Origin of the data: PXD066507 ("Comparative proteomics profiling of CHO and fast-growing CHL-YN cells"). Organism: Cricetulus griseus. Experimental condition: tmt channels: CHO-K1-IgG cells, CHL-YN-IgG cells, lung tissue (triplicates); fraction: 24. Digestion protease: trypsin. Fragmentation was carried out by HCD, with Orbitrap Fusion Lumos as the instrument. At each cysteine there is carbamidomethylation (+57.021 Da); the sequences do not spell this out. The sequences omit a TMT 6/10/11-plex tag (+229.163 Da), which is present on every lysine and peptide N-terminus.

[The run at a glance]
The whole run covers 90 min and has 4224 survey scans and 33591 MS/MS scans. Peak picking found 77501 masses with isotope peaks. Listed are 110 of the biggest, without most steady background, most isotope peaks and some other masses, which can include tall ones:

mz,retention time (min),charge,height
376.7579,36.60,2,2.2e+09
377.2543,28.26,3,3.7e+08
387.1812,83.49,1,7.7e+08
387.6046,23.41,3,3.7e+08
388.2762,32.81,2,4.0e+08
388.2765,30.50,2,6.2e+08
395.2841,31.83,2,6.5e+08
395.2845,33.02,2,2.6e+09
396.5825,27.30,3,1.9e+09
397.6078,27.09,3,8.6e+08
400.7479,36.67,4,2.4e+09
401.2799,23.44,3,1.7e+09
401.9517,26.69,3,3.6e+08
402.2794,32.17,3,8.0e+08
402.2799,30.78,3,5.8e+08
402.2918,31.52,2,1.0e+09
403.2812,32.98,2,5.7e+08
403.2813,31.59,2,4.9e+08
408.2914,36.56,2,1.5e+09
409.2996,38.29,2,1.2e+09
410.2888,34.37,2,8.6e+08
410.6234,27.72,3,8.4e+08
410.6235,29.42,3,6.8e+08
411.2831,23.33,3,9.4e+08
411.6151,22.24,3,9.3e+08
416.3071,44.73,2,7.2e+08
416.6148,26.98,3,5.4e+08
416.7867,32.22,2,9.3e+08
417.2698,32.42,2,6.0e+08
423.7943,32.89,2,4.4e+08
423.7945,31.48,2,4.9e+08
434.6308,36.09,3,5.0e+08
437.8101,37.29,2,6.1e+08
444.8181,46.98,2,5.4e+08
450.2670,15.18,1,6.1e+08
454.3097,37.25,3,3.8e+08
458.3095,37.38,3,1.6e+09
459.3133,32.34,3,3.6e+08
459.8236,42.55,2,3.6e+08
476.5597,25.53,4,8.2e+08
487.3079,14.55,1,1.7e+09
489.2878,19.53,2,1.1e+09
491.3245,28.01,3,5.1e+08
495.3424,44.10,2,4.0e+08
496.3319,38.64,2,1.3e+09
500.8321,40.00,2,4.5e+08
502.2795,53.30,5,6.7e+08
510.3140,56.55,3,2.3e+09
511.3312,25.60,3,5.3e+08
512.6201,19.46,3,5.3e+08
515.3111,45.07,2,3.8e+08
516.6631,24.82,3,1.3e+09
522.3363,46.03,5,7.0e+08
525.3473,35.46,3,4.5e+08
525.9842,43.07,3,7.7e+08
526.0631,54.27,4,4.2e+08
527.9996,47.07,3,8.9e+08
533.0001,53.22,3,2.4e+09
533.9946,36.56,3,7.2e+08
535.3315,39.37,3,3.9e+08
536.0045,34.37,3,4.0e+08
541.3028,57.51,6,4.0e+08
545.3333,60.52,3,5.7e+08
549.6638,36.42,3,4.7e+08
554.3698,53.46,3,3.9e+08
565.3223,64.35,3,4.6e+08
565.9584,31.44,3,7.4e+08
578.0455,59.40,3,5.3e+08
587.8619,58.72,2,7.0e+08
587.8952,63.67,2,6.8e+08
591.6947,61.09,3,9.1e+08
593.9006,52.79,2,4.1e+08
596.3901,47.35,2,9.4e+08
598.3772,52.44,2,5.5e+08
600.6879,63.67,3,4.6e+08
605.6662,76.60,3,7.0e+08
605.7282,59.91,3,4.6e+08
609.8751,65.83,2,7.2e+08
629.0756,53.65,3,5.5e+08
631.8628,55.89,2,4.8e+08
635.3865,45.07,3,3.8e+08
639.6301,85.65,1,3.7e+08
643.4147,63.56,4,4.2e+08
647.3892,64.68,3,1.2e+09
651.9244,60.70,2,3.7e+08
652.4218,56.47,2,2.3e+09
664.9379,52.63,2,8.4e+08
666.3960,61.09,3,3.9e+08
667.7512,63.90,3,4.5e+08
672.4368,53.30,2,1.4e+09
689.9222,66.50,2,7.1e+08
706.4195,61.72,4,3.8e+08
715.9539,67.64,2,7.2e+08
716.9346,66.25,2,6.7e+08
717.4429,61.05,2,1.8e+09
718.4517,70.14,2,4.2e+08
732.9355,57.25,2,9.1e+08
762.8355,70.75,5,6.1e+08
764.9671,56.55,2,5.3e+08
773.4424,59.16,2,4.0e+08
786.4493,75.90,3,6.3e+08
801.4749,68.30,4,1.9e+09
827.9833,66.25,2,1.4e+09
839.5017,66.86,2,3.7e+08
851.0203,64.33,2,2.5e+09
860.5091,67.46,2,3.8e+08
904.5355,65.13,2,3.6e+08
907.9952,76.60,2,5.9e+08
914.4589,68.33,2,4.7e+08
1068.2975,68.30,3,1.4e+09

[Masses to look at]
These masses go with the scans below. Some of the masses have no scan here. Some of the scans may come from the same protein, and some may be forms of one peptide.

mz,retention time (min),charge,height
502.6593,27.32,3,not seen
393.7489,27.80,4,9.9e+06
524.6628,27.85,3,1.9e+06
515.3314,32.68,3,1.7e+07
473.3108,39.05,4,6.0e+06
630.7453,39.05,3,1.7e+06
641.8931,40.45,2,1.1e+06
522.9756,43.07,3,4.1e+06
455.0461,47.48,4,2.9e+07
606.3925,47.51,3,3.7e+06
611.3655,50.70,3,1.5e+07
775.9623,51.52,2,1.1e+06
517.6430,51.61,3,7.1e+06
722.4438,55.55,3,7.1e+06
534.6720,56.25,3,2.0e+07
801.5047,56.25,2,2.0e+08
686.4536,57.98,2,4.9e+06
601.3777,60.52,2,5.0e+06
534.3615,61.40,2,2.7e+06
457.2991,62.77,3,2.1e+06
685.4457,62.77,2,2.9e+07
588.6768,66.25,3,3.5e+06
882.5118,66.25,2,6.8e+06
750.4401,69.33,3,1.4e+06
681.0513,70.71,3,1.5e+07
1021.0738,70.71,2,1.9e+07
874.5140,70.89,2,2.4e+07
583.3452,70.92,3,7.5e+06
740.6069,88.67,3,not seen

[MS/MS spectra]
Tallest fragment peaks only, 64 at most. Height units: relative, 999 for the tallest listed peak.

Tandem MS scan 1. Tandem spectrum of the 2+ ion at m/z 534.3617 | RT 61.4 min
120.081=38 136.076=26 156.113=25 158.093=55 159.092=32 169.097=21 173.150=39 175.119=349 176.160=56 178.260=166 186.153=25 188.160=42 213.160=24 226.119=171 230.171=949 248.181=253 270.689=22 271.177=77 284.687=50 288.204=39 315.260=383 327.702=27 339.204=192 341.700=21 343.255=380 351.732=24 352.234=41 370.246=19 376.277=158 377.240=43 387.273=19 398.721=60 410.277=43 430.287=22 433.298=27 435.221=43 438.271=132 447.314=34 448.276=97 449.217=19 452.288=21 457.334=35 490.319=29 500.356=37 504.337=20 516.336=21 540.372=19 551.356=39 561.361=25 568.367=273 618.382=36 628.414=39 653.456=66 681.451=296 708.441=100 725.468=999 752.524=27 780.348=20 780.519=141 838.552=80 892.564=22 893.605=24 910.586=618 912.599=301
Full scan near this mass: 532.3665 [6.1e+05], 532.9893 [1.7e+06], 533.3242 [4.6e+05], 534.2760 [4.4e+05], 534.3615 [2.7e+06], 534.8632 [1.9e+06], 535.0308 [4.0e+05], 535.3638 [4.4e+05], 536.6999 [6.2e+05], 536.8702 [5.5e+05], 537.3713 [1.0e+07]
What each peak is: 158.093: y1-NH3 | 175.119: y1 | 213.160: internal LV | 226.119: internal PQ | 230.171: intact tag | 271.177: y2-NH3 | 288.204: y2 | 315.260: a1 | 339.204: internal PQL | 343.255: b1 | 370.246: y3-NH3 | 387.273: y3 | 438.271: internal PQLV | 500.356: y4 | 540.372: a3 | 551.356: internal PQLVL | 568.367: b3 | 628.414: y5 | 653.456: a4 | 681.451: b4 | 708.441: y6-NH3 | 725.468: y6 | 752.524: a5 | 780.519: b5 | 893.605: b6
Shortlist: {"IPQLVLR": 0.99}
From: Cytochrome P450 4B1-like protein (H671_2g6891, A0A061IG32)

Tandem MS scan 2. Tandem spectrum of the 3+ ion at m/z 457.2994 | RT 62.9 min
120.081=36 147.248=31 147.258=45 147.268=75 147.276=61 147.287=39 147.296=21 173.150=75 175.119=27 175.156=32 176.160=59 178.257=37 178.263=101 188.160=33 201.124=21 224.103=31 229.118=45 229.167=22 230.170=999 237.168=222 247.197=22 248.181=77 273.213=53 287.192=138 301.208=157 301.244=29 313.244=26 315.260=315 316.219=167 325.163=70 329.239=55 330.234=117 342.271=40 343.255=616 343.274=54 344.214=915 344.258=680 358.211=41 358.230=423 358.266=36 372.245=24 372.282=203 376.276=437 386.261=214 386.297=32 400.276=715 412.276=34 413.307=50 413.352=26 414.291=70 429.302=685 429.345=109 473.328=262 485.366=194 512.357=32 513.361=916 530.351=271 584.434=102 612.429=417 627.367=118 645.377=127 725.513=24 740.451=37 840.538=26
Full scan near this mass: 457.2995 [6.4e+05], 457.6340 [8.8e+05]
What each peak is: 230.170: intact tag | 237.168: y2^2 | 287.192: b1 | 358.266: y1-H2O | 372.282: a2 | 376.276: y1 | 400.276: b2 | 473.328: y2 | 485.366: a3 | 513.361: b3 | 530.351: y3 | 584.434: a4 | 612.429: b4 | 627.367: y4-H2O | 645.377: y4 | 725.513: b5 | 740.451: y5-H2O | 840.538: b6
Shortlist: {"GLLVLDGPK": 0.99}
From: Cytochrome P450 4B1-like protein (H671_2g6891, A0A061IG32)

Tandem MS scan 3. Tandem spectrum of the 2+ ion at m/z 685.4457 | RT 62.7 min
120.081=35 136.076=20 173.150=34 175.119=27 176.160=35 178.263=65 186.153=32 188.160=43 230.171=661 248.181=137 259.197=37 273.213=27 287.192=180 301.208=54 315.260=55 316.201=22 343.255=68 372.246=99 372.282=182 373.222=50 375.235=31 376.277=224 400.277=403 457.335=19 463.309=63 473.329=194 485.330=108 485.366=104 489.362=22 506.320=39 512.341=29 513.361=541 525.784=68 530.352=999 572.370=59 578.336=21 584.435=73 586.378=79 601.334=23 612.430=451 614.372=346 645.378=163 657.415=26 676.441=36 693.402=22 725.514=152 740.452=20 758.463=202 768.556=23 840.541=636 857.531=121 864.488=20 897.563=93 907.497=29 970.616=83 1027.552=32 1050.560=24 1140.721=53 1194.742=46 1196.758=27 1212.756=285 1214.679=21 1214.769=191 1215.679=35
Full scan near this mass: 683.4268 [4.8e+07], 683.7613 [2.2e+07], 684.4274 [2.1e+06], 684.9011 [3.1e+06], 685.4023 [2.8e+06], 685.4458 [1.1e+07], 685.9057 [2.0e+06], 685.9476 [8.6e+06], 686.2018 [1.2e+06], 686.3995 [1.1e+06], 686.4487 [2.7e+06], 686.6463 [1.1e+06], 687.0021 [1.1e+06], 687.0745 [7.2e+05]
Same neutral mass as scan 2, at another charge and at about the same time. Shared peaks include that scan's b3, b4, b5, b6, y1, y2, y3 and y4.
What each peak is: 230.171: intact tag | 259.197: a1 | 287.192: b1 | 372.282: a2 | 376.277: y1 | 400.277: b2 | 473.329: y2 | 485.366: a3 | 512.341: y3-H2O | 513.361: b3 | 530.352: y3 | 584.435: a4 | 612.430: b4 | 645.378: y4 | 676.441: parent-H2O^2 | 725.514: b5 | 740.452: y5-H2O | 758.463: y5 | 840.541: b6 | 857.531: y6 | 897.563: b7 | 970.616: y7
Shortlist: {"GLLVLDGPK": 0.99}
From: Cytochrome P450 4B1-like protein (H671_2g6891, A0A061IG32)

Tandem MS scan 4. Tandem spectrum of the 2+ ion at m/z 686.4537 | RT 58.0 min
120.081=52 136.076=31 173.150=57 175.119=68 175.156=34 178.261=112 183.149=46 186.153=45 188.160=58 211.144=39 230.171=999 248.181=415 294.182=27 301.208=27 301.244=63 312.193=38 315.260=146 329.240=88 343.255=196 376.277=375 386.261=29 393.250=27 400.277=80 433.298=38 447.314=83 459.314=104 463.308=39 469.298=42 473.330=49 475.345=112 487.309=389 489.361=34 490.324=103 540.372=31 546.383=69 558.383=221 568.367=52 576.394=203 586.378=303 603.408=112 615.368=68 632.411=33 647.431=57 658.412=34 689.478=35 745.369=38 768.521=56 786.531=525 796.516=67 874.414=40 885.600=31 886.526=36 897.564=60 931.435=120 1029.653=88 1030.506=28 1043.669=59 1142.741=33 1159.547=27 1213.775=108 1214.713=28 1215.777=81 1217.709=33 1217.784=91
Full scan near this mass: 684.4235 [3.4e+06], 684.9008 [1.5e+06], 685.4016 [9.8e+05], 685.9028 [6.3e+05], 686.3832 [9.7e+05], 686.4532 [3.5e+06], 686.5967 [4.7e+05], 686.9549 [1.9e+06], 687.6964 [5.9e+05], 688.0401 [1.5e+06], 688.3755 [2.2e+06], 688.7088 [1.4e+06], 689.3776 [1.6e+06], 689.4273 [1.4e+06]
What each peak is: 183.149: internal PI-CO | 211.144: internal PI | 230.171: intact tag | 294.182: internal PIT-H2O | 312.193: internal PIT | 315.260: a1 | 343.255: b1 | 376.277: y1 | 400.277: b2 | 459.314: a3 | 469.298: b3-H2O | 475.345: y2 | 487.309: b3 | 558.383: y3-H2O | 568.367: b4-H2O | 576.394: y3 | 586.378: b4 | 689.478: y4 | 768.521: y5-H2O | 786.531: y5 | 796.516: b6 | 885.600: y6 | 897.564: b7 | 1029.653: y8
Shortlist: {"LGSVPITVK": 0.99}
From: TRPM8 channel-associated factor 1 isoform X1 (LOC100753518, A0A9J7F1V5)

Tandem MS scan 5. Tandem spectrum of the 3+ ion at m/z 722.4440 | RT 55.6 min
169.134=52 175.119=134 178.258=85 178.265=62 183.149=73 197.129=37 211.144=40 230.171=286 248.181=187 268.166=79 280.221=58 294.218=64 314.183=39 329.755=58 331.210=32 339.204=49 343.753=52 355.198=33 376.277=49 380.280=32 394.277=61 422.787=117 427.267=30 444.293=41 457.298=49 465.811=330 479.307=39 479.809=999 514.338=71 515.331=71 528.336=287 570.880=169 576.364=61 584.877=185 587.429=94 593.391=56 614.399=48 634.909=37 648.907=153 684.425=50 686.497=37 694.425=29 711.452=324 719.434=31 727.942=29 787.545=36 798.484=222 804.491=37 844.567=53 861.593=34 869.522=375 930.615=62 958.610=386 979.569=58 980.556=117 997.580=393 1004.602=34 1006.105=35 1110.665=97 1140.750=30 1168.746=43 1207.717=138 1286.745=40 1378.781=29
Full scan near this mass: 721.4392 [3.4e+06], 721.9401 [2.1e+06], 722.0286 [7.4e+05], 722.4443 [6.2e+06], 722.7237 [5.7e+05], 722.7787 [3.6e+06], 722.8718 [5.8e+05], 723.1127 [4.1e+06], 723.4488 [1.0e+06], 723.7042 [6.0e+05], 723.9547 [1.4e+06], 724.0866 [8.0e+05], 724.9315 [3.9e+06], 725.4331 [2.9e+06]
What each peak is: 169.134: internal PV-CO | 175.119: y1 | 183.149: internal PL-CO | 197.129: internal PV | 211.144: internal PL | 230.171: intact tag | 268.166: internal PVA | 294.218: b1^2 | 314.183: y3-NH3 | 331.210: y3 | 339.204: internal PLQ | 343.753: b2^2 | 355.198: internal ASPV | 394.277: b3^2 | 422.787: b4^2 | 427.267: y4-NH3 | 444.293: y4 | 479.809: b5^2 | 515.331: y5 | 528.336: b6^2 | 576.364: b7-NH3^2 | 584.877: b7^2 | 587.429: b1 | 614.399: y6 | 648.907: b8^2 | 684.425: b9^2 | 686.497: b2 | 694.425: y7-NH3 | 711.452: y7 | 719.434: b10-NH3^2 | 727.942: b10^2 | 787.545: b3 | 798.484: y8 | 844.567: b4 | 869.522: y9 | 930.615: a5 | 958.610: b5 | 979.569: y10-H2O | 980.556: y10-NH3 | 997.580: y10 | 1110.665: y11 | 1140.750: a7 | 1168.746: b7 | 1207.717: y12 | 1378.781: y14
Shortlist: {"KVTGNPLQASPVALGVR": 0.99}
From: Activator of 90 kDa heat shock protein ATPase-like 2 (H671_1g3231, G3I8E0)

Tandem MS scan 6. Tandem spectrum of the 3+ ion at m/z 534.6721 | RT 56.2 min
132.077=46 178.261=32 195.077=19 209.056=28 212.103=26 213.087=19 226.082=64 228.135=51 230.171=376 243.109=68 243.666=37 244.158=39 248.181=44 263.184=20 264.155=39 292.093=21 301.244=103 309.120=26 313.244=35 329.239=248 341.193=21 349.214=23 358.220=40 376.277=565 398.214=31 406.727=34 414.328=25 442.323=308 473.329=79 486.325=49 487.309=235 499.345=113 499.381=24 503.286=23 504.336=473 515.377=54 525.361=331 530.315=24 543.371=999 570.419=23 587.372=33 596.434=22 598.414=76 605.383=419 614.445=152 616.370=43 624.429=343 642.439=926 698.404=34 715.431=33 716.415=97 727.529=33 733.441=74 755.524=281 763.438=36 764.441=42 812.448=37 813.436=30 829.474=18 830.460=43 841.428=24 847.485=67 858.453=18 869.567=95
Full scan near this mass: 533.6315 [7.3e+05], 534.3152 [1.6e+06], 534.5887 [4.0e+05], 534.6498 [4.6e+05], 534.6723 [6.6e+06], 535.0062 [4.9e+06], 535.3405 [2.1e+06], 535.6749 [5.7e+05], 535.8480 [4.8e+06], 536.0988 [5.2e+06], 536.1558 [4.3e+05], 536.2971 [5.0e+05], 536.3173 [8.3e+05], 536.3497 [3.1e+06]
What each peak is: 228.135: internal IN | 230.171: intact tag | 243.109: internal NQ | 244.158: y2-NH3^2 | 301.244: a1 | 329.239: b1 | 358.220: y4-H2O^2 | 376.277: y1 | 414.328: a2 | 442.323: b2 | 486.325: y2-H2O | 487.309: y2-NH3 | 504.336: y2 | 515.377: a3 | 525.361: b3-H2O | 543.371: b3 | 587.372: y3-H2O | 605.383: y3 | 614.445: a4 | 624.429: b4-H2O | 642.439: b4 | 715.431: y4-H2O | 716.415: y4-NH3 | 727.529: a5 | 733.441: y4 | 755.524: b5 | 829.474: y5-H2O | 830.460: y5-NH3 | 847.485: y5 | 869.567: b6
Shortlist: {"VLTVINQTQK": 0.99}
From: Large ribosomal subunit protein uL29 (Rpl35, A0A8C2QIT5)

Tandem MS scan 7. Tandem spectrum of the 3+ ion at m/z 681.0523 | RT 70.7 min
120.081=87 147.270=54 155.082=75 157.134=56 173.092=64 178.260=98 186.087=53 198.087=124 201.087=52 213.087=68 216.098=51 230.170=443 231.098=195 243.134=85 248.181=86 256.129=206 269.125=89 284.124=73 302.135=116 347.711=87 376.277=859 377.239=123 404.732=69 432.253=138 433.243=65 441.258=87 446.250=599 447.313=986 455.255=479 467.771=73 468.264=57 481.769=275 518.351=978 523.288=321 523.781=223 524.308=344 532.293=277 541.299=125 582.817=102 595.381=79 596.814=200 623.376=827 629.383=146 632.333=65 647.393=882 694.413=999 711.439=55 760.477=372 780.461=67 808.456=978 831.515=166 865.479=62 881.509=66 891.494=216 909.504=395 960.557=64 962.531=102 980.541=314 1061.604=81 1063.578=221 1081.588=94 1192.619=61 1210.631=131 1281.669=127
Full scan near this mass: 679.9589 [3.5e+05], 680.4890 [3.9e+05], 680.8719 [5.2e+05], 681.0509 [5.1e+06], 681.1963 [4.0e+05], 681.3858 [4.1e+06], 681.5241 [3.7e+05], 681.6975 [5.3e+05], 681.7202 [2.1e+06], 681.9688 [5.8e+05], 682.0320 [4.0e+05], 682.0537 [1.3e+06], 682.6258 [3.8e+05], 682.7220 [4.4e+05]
What each peak is: 120.081: Imm-F | 155.082: internal TA-H2O | 173.092: internal TA | 186.087: internal AN | 198.087: internal NT-H2O | 201.087: internal EA | 213.087: internal TE-H2O | 216.098: internal NT | 230.170: intact tag | 231.098: internal TE | 243.134: internal LE | 284.124: internal ATE-H2O | 302.135: internal ATE | 376.277: y1 | 377.239: b1 | 447.313: y2 | 518.351: y3 | 524.308: b2 | 595.381: a3 | 623.376: b3 | 629.383: y4-H2O | 647.393: y4 | 694.413: b4 | 760.477: y5 | 780.461: a5 | 808.456: b5 | 831.515: y6 | 881.509: a6 | 891.494: b6-H2O | 909.504: b6 | 960.557: y7 | 962.531: b7-H2O | 980.541: b7 | 1061.604: y8 | 1063.578: b8-H2O | 1081.588: b8 | 1192.619: b9-H2O | 1210.631: b9 | 1281.669: b10
Shortlist: {"FFVANTATEALEAAK": 0.99}
From: Succinate--CoA ligase [GDP-forming] subunit beta, mitochondrial (SUCLG2, A0A061I209)

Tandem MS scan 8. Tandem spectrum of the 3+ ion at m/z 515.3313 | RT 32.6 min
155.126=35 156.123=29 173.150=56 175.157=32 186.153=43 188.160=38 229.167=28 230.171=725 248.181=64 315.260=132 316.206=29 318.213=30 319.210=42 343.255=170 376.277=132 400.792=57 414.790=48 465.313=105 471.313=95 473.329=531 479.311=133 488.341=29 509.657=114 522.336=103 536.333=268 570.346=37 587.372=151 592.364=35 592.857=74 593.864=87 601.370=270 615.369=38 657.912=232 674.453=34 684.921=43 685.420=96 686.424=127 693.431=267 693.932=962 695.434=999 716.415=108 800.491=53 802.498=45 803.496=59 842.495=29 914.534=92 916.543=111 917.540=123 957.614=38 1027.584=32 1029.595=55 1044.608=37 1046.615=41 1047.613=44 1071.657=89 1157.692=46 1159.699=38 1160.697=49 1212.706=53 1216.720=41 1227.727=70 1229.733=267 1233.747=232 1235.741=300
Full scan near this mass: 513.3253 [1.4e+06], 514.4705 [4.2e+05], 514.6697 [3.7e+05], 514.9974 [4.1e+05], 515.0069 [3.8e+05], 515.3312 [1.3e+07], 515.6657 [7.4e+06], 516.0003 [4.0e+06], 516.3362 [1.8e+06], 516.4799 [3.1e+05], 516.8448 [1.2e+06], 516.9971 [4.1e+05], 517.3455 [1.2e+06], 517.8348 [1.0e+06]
What each peak is: 230.171: intact tag | 315.260: a1 | 343.255: b1 | 376.277: y1 | 414.790: b3^2 | 471.313: b2 | 473.329: y2 | 479.311: b4^2 | 509.657: parent-NH3^3 | 536.333: b5^2 | 570.346: y3-NH3 | 587.372: y3 | 592.364: y6-H2O^2 | 592.857: y6-NH3^2 | 601.370: y6^2 | 615.369: internal QKE | 716.415: y4 | 957.614: b4 | 1071.657: b5
Shortlist: {"IQKENPK": 0.99}
From: CDGSH iron-sulfur domain-containing protein 2 (Cisd2, A0A3L7IDG1)

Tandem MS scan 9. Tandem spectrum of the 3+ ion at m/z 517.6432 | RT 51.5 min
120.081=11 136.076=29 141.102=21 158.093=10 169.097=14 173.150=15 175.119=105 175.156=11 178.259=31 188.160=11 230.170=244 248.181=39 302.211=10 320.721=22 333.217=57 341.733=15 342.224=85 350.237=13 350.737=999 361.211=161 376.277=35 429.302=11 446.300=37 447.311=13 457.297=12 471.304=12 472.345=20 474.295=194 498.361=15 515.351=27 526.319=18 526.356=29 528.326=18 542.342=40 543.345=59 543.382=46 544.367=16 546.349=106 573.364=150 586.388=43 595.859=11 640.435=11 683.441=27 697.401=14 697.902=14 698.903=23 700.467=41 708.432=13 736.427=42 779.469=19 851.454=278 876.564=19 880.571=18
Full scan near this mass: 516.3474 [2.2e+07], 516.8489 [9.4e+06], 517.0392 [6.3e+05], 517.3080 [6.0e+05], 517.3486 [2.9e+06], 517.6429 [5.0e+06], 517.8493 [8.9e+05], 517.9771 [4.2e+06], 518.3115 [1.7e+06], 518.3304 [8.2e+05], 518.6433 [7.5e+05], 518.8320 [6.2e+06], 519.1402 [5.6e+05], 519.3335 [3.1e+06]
What each peak is: 136.076: Imm-Y | 141.102: internal PA-CO | 158.093: y1-NH3 | 169.097: internal PA | 175.119: y1 | 230.170: intact tag | 302.211: y3^2 | 333.217: a1 | 342.224: y4-NH3^2 | 350.737: y4^2 | 361.211: b1 | 429.302: internal AK | 446.300: a2 | 474.295: b2 | 515.351: y2-NH3 | 526.356: internal PAK | 573.364: b3 | 586.388: y3-NH3 | 595.859: y8^2 | 683.441: y4-NH3 | 700.467: y4 | 708.432: a4 | 736.427: b4 | 851.454: b5
Shortlist: {"MLVYDPAKR": 0.99}
From: Cell division control protein 2-like (Cdk1, G3HVL1)

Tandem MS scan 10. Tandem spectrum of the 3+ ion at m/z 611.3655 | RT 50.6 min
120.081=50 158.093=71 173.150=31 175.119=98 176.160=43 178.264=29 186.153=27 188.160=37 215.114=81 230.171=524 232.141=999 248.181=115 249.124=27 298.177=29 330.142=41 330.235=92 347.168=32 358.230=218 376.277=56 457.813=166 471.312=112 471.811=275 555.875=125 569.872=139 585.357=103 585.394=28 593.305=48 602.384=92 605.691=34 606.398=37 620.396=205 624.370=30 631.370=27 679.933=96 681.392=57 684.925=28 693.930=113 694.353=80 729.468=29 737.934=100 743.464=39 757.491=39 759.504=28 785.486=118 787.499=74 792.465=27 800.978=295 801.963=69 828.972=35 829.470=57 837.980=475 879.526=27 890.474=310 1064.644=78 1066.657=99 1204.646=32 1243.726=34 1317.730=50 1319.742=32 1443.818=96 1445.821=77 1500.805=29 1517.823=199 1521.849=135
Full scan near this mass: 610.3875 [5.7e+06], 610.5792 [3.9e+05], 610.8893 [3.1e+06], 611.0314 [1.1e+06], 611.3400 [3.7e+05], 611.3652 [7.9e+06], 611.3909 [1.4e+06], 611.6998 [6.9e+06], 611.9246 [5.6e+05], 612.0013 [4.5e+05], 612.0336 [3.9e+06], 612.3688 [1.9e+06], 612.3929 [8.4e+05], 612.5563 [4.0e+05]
What each peak is: 120.081: Imm-F | 158.093: y1-NH3 | 175.119: y1 | 215.114: y2-NH3 | 230.171: intact tag | 232.141: y2 | 249.124: internal TF | 298.177: internal PVT | 330.142: y3-NH3 | 330.235: a1 | 347.168: y3 | 358.230: b1 | 471.312: b2 | 471.811: b4^2 | 569.872: b6^2 | 585.357: b3 | 585.394: internal LNK | 593.305: y5 | 605.691: parent-NH3^3 | 620.396: b7^2 | 624.370: y9^2 | 681.392: y10^2 | 684.925: b8-H2O^2 | 693.930: b8^2 | 694.353: y6 | 737.934: y11^2 | 743.464: b9^2 | 792.465: b10-NH3^2 | 800.978: b10^2 | 890.474: y8
Shortlist: {"QLNKPVTFVDGR": 0.99}
From: Cytochrome P450 4B1-like protein (H671_2g6891, A0A061IG32)

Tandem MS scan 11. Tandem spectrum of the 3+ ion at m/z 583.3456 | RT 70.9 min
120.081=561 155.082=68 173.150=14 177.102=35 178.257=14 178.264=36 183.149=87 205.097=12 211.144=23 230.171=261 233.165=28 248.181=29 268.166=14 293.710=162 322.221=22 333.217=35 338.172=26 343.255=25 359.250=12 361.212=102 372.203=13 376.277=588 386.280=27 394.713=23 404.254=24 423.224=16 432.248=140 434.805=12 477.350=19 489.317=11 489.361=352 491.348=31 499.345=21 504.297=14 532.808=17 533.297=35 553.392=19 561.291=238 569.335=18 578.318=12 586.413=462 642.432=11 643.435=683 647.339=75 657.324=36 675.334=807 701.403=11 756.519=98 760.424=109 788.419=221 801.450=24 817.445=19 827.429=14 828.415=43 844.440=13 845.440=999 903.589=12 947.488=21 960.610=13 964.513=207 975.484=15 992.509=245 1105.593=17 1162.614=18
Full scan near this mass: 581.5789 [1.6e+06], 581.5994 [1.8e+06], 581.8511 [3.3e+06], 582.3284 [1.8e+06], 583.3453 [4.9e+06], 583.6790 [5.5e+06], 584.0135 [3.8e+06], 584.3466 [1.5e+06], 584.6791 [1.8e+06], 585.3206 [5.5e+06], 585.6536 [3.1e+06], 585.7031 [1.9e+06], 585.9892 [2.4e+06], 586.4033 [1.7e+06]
What each peak is: 120.081: Imm-F | 155.082: internal GP | 177.102: internal GF-CO | 183.149: internal PL-CO | 205.097: internal GF | 211.144: internal PL | 230.171: intact tag | 268.166: internal LGP | 293.710: y3^2 | 322.221: y4^2 | 333.217: a1 | 359.250: y1-NH3 | 361.212: b1 | 376.277: y1 | 404.254: a2 | 432.248: b2 | 489.361: y2 | 533.297: a3 | 561.291: b3 | 586.413: y3 | 643.435: y4 | 647.339: a4 | 657.324: b4-H2O | 675.334: b4 | 756.519: y5 | 760.424: a5 | 788.419: b5 | 817.445: a6 | 827.429: b6-H2O | 828.415: b6-NH3 | 845.440: b6 | 903.589: y6 | 960.610: y7 | 964.513: a7 | 975.484: b7-NH3 | 992.509: b7 | 1105.593: b8 | 1162.614: b9
Shortlist: {"MAENLGFLGPLK": 0.99}
From: Succinate--CoA ligase [GDP-forming] subunit beta, mitochondrial (SUCLG2, A0A061I209)

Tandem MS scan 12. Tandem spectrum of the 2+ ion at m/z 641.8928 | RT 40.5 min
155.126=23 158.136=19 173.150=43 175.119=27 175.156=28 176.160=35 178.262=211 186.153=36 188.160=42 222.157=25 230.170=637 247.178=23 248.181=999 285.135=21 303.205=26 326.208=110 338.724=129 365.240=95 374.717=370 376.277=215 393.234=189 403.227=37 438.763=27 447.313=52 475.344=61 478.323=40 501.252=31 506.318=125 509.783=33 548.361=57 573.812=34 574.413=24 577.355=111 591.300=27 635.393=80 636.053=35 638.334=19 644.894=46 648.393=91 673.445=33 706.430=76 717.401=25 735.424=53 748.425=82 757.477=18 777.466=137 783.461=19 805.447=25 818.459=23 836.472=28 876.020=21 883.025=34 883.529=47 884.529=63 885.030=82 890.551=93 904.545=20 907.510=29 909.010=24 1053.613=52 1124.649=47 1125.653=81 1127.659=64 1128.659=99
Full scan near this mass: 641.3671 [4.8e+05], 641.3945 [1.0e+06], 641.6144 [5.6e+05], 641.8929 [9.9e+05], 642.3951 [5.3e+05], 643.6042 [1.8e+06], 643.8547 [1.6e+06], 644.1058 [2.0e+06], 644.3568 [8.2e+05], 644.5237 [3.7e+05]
What each peak is: 230.170: intact tag | 365.240: a1 | 376.277: y1 | 393.234: b1 | 447.313: y2 | 478.323: a2 | 506.318: b2 | 548.361: y3 | 577.355: b3 | 635.393: y4 | 648.393: b4 | 706.430: y5 | 735.424: b5 | 777.466: y6 | 818.459: b6-H2O | 836.472: b6 | 890.551: y7 | 907.510: b7
Shortlist: {"YIAASTAK": 0.99}
From: tRNA (guanine(27)-N(2))-dimethyltransferase (Trmt1l, A0A9J7G2V4)

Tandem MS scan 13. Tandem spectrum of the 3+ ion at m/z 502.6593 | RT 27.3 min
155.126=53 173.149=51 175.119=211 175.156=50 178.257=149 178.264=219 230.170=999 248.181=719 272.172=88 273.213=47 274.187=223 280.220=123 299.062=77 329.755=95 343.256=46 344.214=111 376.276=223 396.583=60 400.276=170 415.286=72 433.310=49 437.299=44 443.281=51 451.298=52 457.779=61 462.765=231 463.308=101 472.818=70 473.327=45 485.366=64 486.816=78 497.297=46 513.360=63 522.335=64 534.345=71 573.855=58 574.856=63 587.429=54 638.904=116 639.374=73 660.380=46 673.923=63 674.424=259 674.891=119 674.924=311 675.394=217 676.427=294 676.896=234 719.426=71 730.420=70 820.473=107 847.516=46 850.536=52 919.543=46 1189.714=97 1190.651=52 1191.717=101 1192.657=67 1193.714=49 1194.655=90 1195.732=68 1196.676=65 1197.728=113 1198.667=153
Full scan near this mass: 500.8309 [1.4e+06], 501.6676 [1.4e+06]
What each peak is: 230.170: intact tag | 376.276: y1 | 451.298: b5^2 | 463.308: y2 | 486.816: b6^2 | 522.335: b7^2 | 534.345: y3 | 587.429: b1 | 719.426: y6 | 820.473: y7 | 919.543: y8
Shortlist: {"KVTGGAASK": 0.90}
From: Large ribosomal subunit protein uL29 (Rpl35, A0A8C2QIT5)

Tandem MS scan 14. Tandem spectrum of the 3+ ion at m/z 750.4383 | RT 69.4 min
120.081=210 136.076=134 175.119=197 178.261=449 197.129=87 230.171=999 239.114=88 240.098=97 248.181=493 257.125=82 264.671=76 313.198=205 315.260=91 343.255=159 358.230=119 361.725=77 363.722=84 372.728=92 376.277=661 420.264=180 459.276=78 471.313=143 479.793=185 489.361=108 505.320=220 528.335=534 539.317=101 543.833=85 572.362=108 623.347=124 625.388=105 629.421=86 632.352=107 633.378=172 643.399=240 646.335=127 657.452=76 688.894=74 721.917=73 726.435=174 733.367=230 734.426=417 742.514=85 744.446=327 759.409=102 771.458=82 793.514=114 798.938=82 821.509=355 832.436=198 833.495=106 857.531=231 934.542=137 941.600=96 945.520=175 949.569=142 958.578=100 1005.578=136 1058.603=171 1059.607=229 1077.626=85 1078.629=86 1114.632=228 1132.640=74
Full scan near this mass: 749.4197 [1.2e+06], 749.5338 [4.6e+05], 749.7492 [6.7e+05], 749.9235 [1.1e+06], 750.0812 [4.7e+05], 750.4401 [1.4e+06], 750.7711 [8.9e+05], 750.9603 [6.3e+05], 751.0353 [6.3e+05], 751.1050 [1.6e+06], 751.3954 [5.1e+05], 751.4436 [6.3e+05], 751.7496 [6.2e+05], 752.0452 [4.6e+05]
What each peak is: none
Shortlist: no peptide assigned

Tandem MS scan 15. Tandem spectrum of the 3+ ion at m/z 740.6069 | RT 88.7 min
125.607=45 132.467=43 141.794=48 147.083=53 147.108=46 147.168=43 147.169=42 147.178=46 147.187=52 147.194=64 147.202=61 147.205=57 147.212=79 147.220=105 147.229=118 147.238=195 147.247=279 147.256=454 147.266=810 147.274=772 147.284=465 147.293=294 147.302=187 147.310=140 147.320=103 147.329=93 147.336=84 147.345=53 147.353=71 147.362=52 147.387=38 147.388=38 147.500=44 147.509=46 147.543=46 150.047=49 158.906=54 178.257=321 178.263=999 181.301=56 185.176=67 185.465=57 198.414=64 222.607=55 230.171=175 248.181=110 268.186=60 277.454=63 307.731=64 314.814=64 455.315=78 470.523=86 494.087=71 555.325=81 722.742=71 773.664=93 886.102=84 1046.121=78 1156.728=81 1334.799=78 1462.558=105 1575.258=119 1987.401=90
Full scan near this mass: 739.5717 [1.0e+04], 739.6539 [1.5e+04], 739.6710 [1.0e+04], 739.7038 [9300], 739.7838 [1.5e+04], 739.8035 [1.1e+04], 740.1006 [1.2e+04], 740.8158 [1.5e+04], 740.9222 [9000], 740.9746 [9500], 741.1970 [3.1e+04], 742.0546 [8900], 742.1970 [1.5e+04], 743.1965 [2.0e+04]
What each peak is: none
Shortlist: no confident match

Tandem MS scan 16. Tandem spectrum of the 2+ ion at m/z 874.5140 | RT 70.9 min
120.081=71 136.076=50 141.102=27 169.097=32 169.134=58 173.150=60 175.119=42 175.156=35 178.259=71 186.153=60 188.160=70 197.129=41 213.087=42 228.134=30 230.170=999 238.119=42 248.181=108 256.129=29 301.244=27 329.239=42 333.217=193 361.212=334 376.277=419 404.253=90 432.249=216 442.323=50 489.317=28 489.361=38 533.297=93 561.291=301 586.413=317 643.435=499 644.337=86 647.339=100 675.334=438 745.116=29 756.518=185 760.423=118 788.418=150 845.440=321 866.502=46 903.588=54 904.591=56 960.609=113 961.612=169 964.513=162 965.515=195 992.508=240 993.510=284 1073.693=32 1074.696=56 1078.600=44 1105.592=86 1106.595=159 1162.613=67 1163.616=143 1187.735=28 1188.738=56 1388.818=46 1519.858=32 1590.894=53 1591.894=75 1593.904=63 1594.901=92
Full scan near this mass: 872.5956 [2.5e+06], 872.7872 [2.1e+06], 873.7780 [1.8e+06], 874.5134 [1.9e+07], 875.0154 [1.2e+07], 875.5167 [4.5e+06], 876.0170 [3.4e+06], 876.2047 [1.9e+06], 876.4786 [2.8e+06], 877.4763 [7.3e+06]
Same neutral mass as scan 11, in a different charge state and at about the same time. The peaks in common include scan 11's b9, y1, y2, y3, y4, y5, y6 and y7.
What each peak is: 120.081: Imm-F | 228.134: internal NL | 230.170: intact tag | 333.217: a1 | 361.212: b1 | 376.277: y1 | 404.253: a2 | 432.249: b2 | 489.361: y2 | 533.297: a3 | 561.291: b3 | 586.413: y3 | 643.435: y4 | 647.339: a4 | 675.334: b4 | 756.518: y5 | 760.423: a5 | 788.418: b5 | 845.440: b6 | 903.588: y6 | 904.591: y6+i | 960.609: y7 | 964.513: a7 | 965.515: a7+i | 992.508: b7 | 993.510: b7+i | 1073.693: y8 | 1105.592: b8 | 1162.613: b9 | 1187.735: y9
Shortlist: {"MAENLGFLGPLK": 0.99}
From: Succinate--CoA ligase [GDP-forming] subunit beta, mitochondrial (SUCLG2, A0A061I209)

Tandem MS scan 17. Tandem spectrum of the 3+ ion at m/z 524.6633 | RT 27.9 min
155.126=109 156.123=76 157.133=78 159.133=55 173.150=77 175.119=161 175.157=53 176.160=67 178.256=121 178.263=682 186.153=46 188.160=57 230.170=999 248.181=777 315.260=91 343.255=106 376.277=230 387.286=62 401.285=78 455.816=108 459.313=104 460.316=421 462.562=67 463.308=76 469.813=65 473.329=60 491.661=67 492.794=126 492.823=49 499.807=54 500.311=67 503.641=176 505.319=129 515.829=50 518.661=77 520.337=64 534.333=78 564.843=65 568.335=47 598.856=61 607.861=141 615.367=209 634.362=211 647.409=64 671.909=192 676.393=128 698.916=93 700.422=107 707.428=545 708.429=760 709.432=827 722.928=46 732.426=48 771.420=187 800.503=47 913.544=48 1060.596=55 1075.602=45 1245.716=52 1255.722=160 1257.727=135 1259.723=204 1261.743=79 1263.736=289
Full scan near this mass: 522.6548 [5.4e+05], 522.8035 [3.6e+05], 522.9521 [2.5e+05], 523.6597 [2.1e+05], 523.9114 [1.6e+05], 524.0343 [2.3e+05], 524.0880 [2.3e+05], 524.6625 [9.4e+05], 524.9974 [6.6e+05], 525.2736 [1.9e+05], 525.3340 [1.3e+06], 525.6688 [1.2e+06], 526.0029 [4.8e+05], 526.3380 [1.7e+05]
What each peak is: 230.170: intact tag | 315.260: a1 | 343.255: b1 | 376.277: y1 | 401.285: b3^2 | 469.813: b4^2 | 505.319: y2 | 518.661: parent-H2O^3 | 534.333: b5^2 | 564.843: y5^2 | 598.856: b6^2 | 615.367: y6^2 | 634.362: y3 | 771.420: y4
Shortlist: {"LTKHEEK": 0.90}
From: Large ribosomal subunit protein uL29 (Rpl35, A0A8C2QIT5)

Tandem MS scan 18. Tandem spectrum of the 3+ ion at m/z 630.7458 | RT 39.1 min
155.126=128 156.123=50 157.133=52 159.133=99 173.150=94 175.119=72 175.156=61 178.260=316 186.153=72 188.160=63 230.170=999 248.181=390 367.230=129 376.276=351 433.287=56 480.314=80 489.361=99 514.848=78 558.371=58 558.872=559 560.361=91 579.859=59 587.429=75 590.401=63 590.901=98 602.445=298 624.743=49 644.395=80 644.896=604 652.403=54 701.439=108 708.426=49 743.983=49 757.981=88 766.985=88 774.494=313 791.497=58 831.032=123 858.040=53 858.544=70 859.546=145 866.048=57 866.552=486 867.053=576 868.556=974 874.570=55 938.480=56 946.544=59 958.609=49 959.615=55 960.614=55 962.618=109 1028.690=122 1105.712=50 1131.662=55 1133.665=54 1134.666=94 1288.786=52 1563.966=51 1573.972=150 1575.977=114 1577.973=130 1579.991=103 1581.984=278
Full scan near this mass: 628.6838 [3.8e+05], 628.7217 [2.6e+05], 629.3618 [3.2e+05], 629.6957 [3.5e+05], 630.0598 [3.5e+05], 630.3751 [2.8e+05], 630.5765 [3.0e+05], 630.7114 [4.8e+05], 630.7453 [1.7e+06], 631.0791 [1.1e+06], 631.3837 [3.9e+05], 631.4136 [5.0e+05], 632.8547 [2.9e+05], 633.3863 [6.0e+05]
What each peak is: 230.170: intact tag | 376.276: y1 | 489.361: y2 | 558.872: b4^2 | 587.429: b1 | 602.445: y3 | 624.743: parent-H2O^3 | 644.896: b6^2 | 652.403: y8^2 | 701.439: b7^2 | 757.981: b8^2 | 774.494: y5 | 946.544: y7 | 1288.786: b6
Shortlist: {"KKGDGDILK": 0.99}
From: Activator of 90 kDa heat shock protein ATPase-like 2 (H671_1g3231, G3I8E0)

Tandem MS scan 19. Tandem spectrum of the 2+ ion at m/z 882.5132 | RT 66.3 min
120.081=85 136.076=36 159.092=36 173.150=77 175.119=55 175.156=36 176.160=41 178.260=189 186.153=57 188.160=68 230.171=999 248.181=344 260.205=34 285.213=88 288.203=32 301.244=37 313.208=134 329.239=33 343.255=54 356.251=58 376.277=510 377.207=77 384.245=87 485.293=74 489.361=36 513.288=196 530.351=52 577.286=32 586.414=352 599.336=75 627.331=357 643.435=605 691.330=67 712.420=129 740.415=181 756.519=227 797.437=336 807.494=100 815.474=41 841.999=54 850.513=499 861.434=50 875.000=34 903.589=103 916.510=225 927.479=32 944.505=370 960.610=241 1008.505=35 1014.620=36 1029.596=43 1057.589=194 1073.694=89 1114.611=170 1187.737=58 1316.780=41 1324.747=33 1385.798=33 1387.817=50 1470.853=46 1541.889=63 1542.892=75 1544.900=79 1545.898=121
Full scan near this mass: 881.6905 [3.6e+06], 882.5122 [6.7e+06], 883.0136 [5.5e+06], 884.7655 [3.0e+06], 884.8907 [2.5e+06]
Compared with scan 11, the neutral mass is about 16.00 Da heavier. Shared peaks include scan 11's y1, y2, y3, y4, y5, y6 and y7. Shifted by that mass: scan 11's b1 to 377.207, b3 to 577.286, b4 to 691.330, b6 to 861.434, b7 to 1008.505.
What each peak is: 120.081: Imm-F | 230.171: intact tag | 376.277: y1 | 377.207: b1 | 384.245: b2-CH4SO | 489.361: y2 | 513.288: b3-CH4SO | 577.286: b3 | 586.414: y3 | 627.331: b4-CH4SO | 643.435: y4 | 691.330: b4 | 740.415: b5-CH4SO | 756.519: y5 | 797.437: b6-CH4SO | 850.513: parent-CH4SO^2 | 861.434: b6 | 903.589: y6 | 944.505: b7-CH4SO | 960.610: y7 | 1008.505: b7 | 1057.589: b8-CH4SO | 1073.694: y8 | 1114.611: b9-CH4SO | 1187.737: y9 | 1316.780: y10 | 1324.747: b11-CH4SO | 1387.817: y11
Shortlist: {"M(+15.99)AENLGFLGPLK": 0.99}
From: Succinate--CoA ligase [GDP-forming] subunit beta, mitochondrial (SUCLG2, A0A061I209)

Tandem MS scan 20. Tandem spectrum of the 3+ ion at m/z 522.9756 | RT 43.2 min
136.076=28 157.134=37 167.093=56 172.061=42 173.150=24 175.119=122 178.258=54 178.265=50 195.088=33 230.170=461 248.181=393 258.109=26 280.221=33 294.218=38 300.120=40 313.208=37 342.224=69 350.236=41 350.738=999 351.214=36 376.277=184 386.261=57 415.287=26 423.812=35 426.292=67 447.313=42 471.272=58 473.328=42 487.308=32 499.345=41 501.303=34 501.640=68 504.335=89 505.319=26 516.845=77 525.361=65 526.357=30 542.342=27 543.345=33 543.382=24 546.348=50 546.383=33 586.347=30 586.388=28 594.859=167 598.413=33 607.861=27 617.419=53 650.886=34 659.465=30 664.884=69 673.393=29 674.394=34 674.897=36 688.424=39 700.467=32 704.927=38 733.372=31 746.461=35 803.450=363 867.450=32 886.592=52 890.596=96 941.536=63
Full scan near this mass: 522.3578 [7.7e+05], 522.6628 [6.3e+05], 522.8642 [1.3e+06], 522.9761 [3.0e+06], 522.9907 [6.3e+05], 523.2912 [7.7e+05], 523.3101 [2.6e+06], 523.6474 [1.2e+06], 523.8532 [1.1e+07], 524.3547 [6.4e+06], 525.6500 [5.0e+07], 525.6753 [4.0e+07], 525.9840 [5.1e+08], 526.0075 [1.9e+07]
What each peak is: 136.076: Imm-Y | 175.119: y1 | 230.170: intact tag | 342.224: y4-NH3^2 | 350.738: y4^2 | 426.292: b2-CH4SO | 501.640: parent-CH4SO^3 | 525.361: b3-CH4SO | 526.357: internal PAK | 586.388: y3-NH3 | 688.424: b4-CH4SO | 700.467: y4 | 803.450: b5-CH4SO | 867.450: b5
Shortlist: {"M(+15.99)LVYDPAKR": 0.45}
From: Cell division control protein 2-like (Cdk1, G3HVL1), if the peptide is right

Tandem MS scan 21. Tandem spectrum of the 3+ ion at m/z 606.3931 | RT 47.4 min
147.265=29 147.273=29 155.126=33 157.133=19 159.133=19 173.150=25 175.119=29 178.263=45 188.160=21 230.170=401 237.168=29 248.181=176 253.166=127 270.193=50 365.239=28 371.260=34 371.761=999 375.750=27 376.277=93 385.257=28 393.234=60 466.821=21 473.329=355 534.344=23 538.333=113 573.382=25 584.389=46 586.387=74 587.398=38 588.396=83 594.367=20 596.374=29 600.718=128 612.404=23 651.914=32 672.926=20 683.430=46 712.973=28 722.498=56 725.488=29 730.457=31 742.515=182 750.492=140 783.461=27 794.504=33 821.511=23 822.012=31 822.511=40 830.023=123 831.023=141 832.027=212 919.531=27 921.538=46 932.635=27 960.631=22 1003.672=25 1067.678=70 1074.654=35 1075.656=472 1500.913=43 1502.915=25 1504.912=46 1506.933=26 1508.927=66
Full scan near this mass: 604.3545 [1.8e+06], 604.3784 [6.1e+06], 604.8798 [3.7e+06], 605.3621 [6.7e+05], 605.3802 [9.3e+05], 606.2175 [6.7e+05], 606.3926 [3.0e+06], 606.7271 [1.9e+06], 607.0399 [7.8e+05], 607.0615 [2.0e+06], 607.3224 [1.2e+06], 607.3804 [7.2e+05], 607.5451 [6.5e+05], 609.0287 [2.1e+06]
What each peak is: 230.170: intact tag | 237.168: y2^2 | 270.193: internal LR | 365.239: a1 | 371.761: y4^2 | 375.750: b2^2 | 376.277: y1 | 393.234: b1 | 473.329: y2 | 534.344: y7^2 | 538.333: b5^2 | 600.718: parent-NH3^3 | 612.404: y3-NH3 | 672.926: b7^2 | 683.430: internal KPLD | 712.973: y8^2 | 722.498: a2 | 725.488: y4-NH3 | 742.515: y4 | 750.492: b2 | 932.635: a4 | 960.631: b4 | 1067.678: y7 | 1075.656: b5
Shortlist: {"YKPLDLRPK": 0.99}
From: Large ribosomal subunit protein uL29 (Rpl35, A0A8C2QIT5)

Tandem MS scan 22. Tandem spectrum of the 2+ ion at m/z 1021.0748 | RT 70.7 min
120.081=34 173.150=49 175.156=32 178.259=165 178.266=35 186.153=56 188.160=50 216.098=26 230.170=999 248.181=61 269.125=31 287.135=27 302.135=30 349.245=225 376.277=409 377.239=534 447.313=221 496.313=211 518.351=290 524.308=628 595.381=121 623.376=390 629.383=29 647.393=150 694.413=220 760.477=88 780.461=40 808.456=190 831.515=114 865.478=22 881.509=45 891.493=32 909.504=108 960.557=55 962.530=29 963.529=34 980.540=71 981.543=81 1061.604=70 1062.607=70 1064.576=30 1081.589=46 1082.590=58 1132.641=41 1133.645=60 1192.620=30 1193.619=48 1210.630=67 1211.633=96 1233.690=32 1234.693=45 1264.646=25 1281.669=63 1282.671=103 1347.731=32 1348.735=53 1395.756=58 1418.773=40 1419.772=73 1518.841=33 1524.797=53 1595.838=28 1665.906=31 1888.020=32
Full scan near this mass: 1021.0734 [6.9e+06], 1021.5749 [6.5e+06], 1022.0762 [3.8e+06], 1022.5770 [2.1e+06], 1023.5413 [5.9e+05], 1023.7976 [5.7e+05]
Same neutral mass as scan 7, in a different charge state and at about the same time. Shared peaks include scan 7's y1, y2, y3, y4, y5, y6, y7 and y8.
What each peak is: 120.081: Imm-F | 216.098: internal NT | 230.170: intact tag | 269.125: internal ANT-H2O | 287.135: internal ANT | 302.135: internal ATE | 349.245: a1 | 376.277: y1 | 377.239: b1 | 447.313: y2 | 496.313: a2 | 518.351: y3 | 524.308: b2 | 595.381: a3 | 623.376: b3 | 629.383: y4-H2O | 647.393: y4 | 694.413: b4 | 760.477: y5 | 780.461: a5 | 808.456: b5 | 831.515: y6 | 881.509: a6 | 891.493: b6-H2O | 909.504: b6 | 960.557: y7 | 962.530: b7-H2O | 963.529: b7-H2O+i | 980.540: b7 | 981.543: b7+i | 1061.604: y8 | 1062.607: y8+i | 1081.589: b8 | 1082.590: b8+i | 1132.641: y9 | 1192.620: b9-H2O | 1210.630: b9 | 1211.633: b9+i | 1233.690: y10 | 1234.693: y10+i | 1264.646: b10-NH3 | 1281.669: b10 | 1347.731: y11 | 1418.773: y12
Shortlist: {"FFVANTATEALEAAK": 0.99}
From: Succinate--CoA ligase [GDP-forming] subunit beta, mitochondrial (SUCLG2, A0A061I209)

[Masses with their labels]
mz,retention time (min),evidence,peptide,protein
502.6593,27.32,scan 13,KVTGGAASK,Rpl35
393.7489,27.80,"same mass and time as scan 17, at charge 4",LTKHEEK,Rpl35
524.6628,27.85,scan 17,LTKHEEK,Rpl35
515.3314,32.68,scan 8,IQKENPK,Cisd2
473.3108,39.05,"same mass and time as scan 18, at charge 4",KKGDGDILK,Activator of 90 kDa heat shock protein ATPase-like 2 (G3I8E0)
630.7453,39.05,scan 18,KKGDGDILK,Activator of 90 kDa heat shock protein ATPase-like 2 (G3I8E0)
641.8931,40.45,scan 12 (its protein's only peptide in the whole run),YIAASTAK,Trmt1l (rests on one peptide)
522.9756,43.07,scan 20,M(+15.99)LVYDPAKR (only a guess),"Cdk1, if the peptide is right"
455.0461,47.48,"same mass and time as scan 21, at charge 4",YKPLDLRPK,Rpl35
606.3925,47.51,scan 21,YKPLDLRPK,Rpl35
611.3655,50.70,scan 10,QLNKPVTFVDGR,Cytochrome P450 4B1-like protein (A0A061IG32)
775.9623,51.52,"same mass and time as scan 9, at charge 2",MLVYDPAKR,Cdk1
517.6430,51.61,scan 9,MLVYDPAKR,Cdk1
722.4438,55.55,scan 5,KVTGNPLQASPVALGVR,Activator of 90 kDa heat shock protein ATPase-like 2 (G3I8E0)
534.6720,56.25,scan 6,VLTVINQTQK,Rpl35
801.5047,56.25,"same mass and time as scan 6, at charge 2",VLTVINQTQK,Rpl35
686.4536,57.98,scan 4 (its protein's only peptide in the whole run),LGSVPITVK,TRPM8 channel-associated factor 1 isoform X1 (A0A9J7F1V5) (rests on one peptide)
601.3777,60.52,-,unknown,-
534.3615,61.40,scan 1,IPQLVLR,Cytochrome P450 4B1-like protein (A0A061IG32)
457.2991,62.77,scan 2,GLLVLDGPK,Cytochrome P450 4B1-like protein (A0A061IG32)
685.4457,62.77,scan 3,GLLVLDGPK,Cytochrome P450 4B1-like protein (A0A061IG32)
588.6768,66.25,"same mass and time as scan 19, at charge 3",M(+15.99)AENLGFLGPLK,SUCLG2
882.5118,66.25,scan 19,M(+15.99)AENLGFLGPLK,SUCLG2
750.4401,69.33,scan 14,unknown,-
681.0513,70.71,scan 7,FFVANTATEALEAAK,SUCLG2
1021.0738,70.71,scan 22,FFVANTATEALEAAK,SUCLG2
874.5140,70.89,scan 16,MAENLGFLGPLK,SUCLG2
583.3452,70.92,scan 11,MAENLGFLGPLK,SUCLG2
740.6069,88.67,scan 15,unknown,-

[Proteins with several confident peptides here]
- Scans 1, 2, 3 and 10: 3 peptides of Cytochrome P450 4B1-like protein (H671_2g6891, A0A061IG32). These scans cover residues 166-174, 427-438 and 528-534 of its 550 residues.
- Scans 5 and 18: 2 peptides of Activator of 90 kDa heat shock protein ATPase-like 2 (H671_1g3231, G3I8E0). These scans cover residues 119-127 and 174-190 of its 325 residues.
- Scans 6, 13, 17 and 21: 4 peptides of Large ribosomal subunit protein uL29 (Rpl35, A0A8C2QIT5). These scans cover residues 36-44, 58-67, 79-87 and 96-102 of its 124 residues.
- Scans 7, 11, 16, 19 and 22: 2 peptides of Succinate--CoA ligase [GDP-forming] subunit beta, mitochondrial (SUCLG2, A0A061I209). These scans cover residues 106-120 and 254-265 of its 479 residues.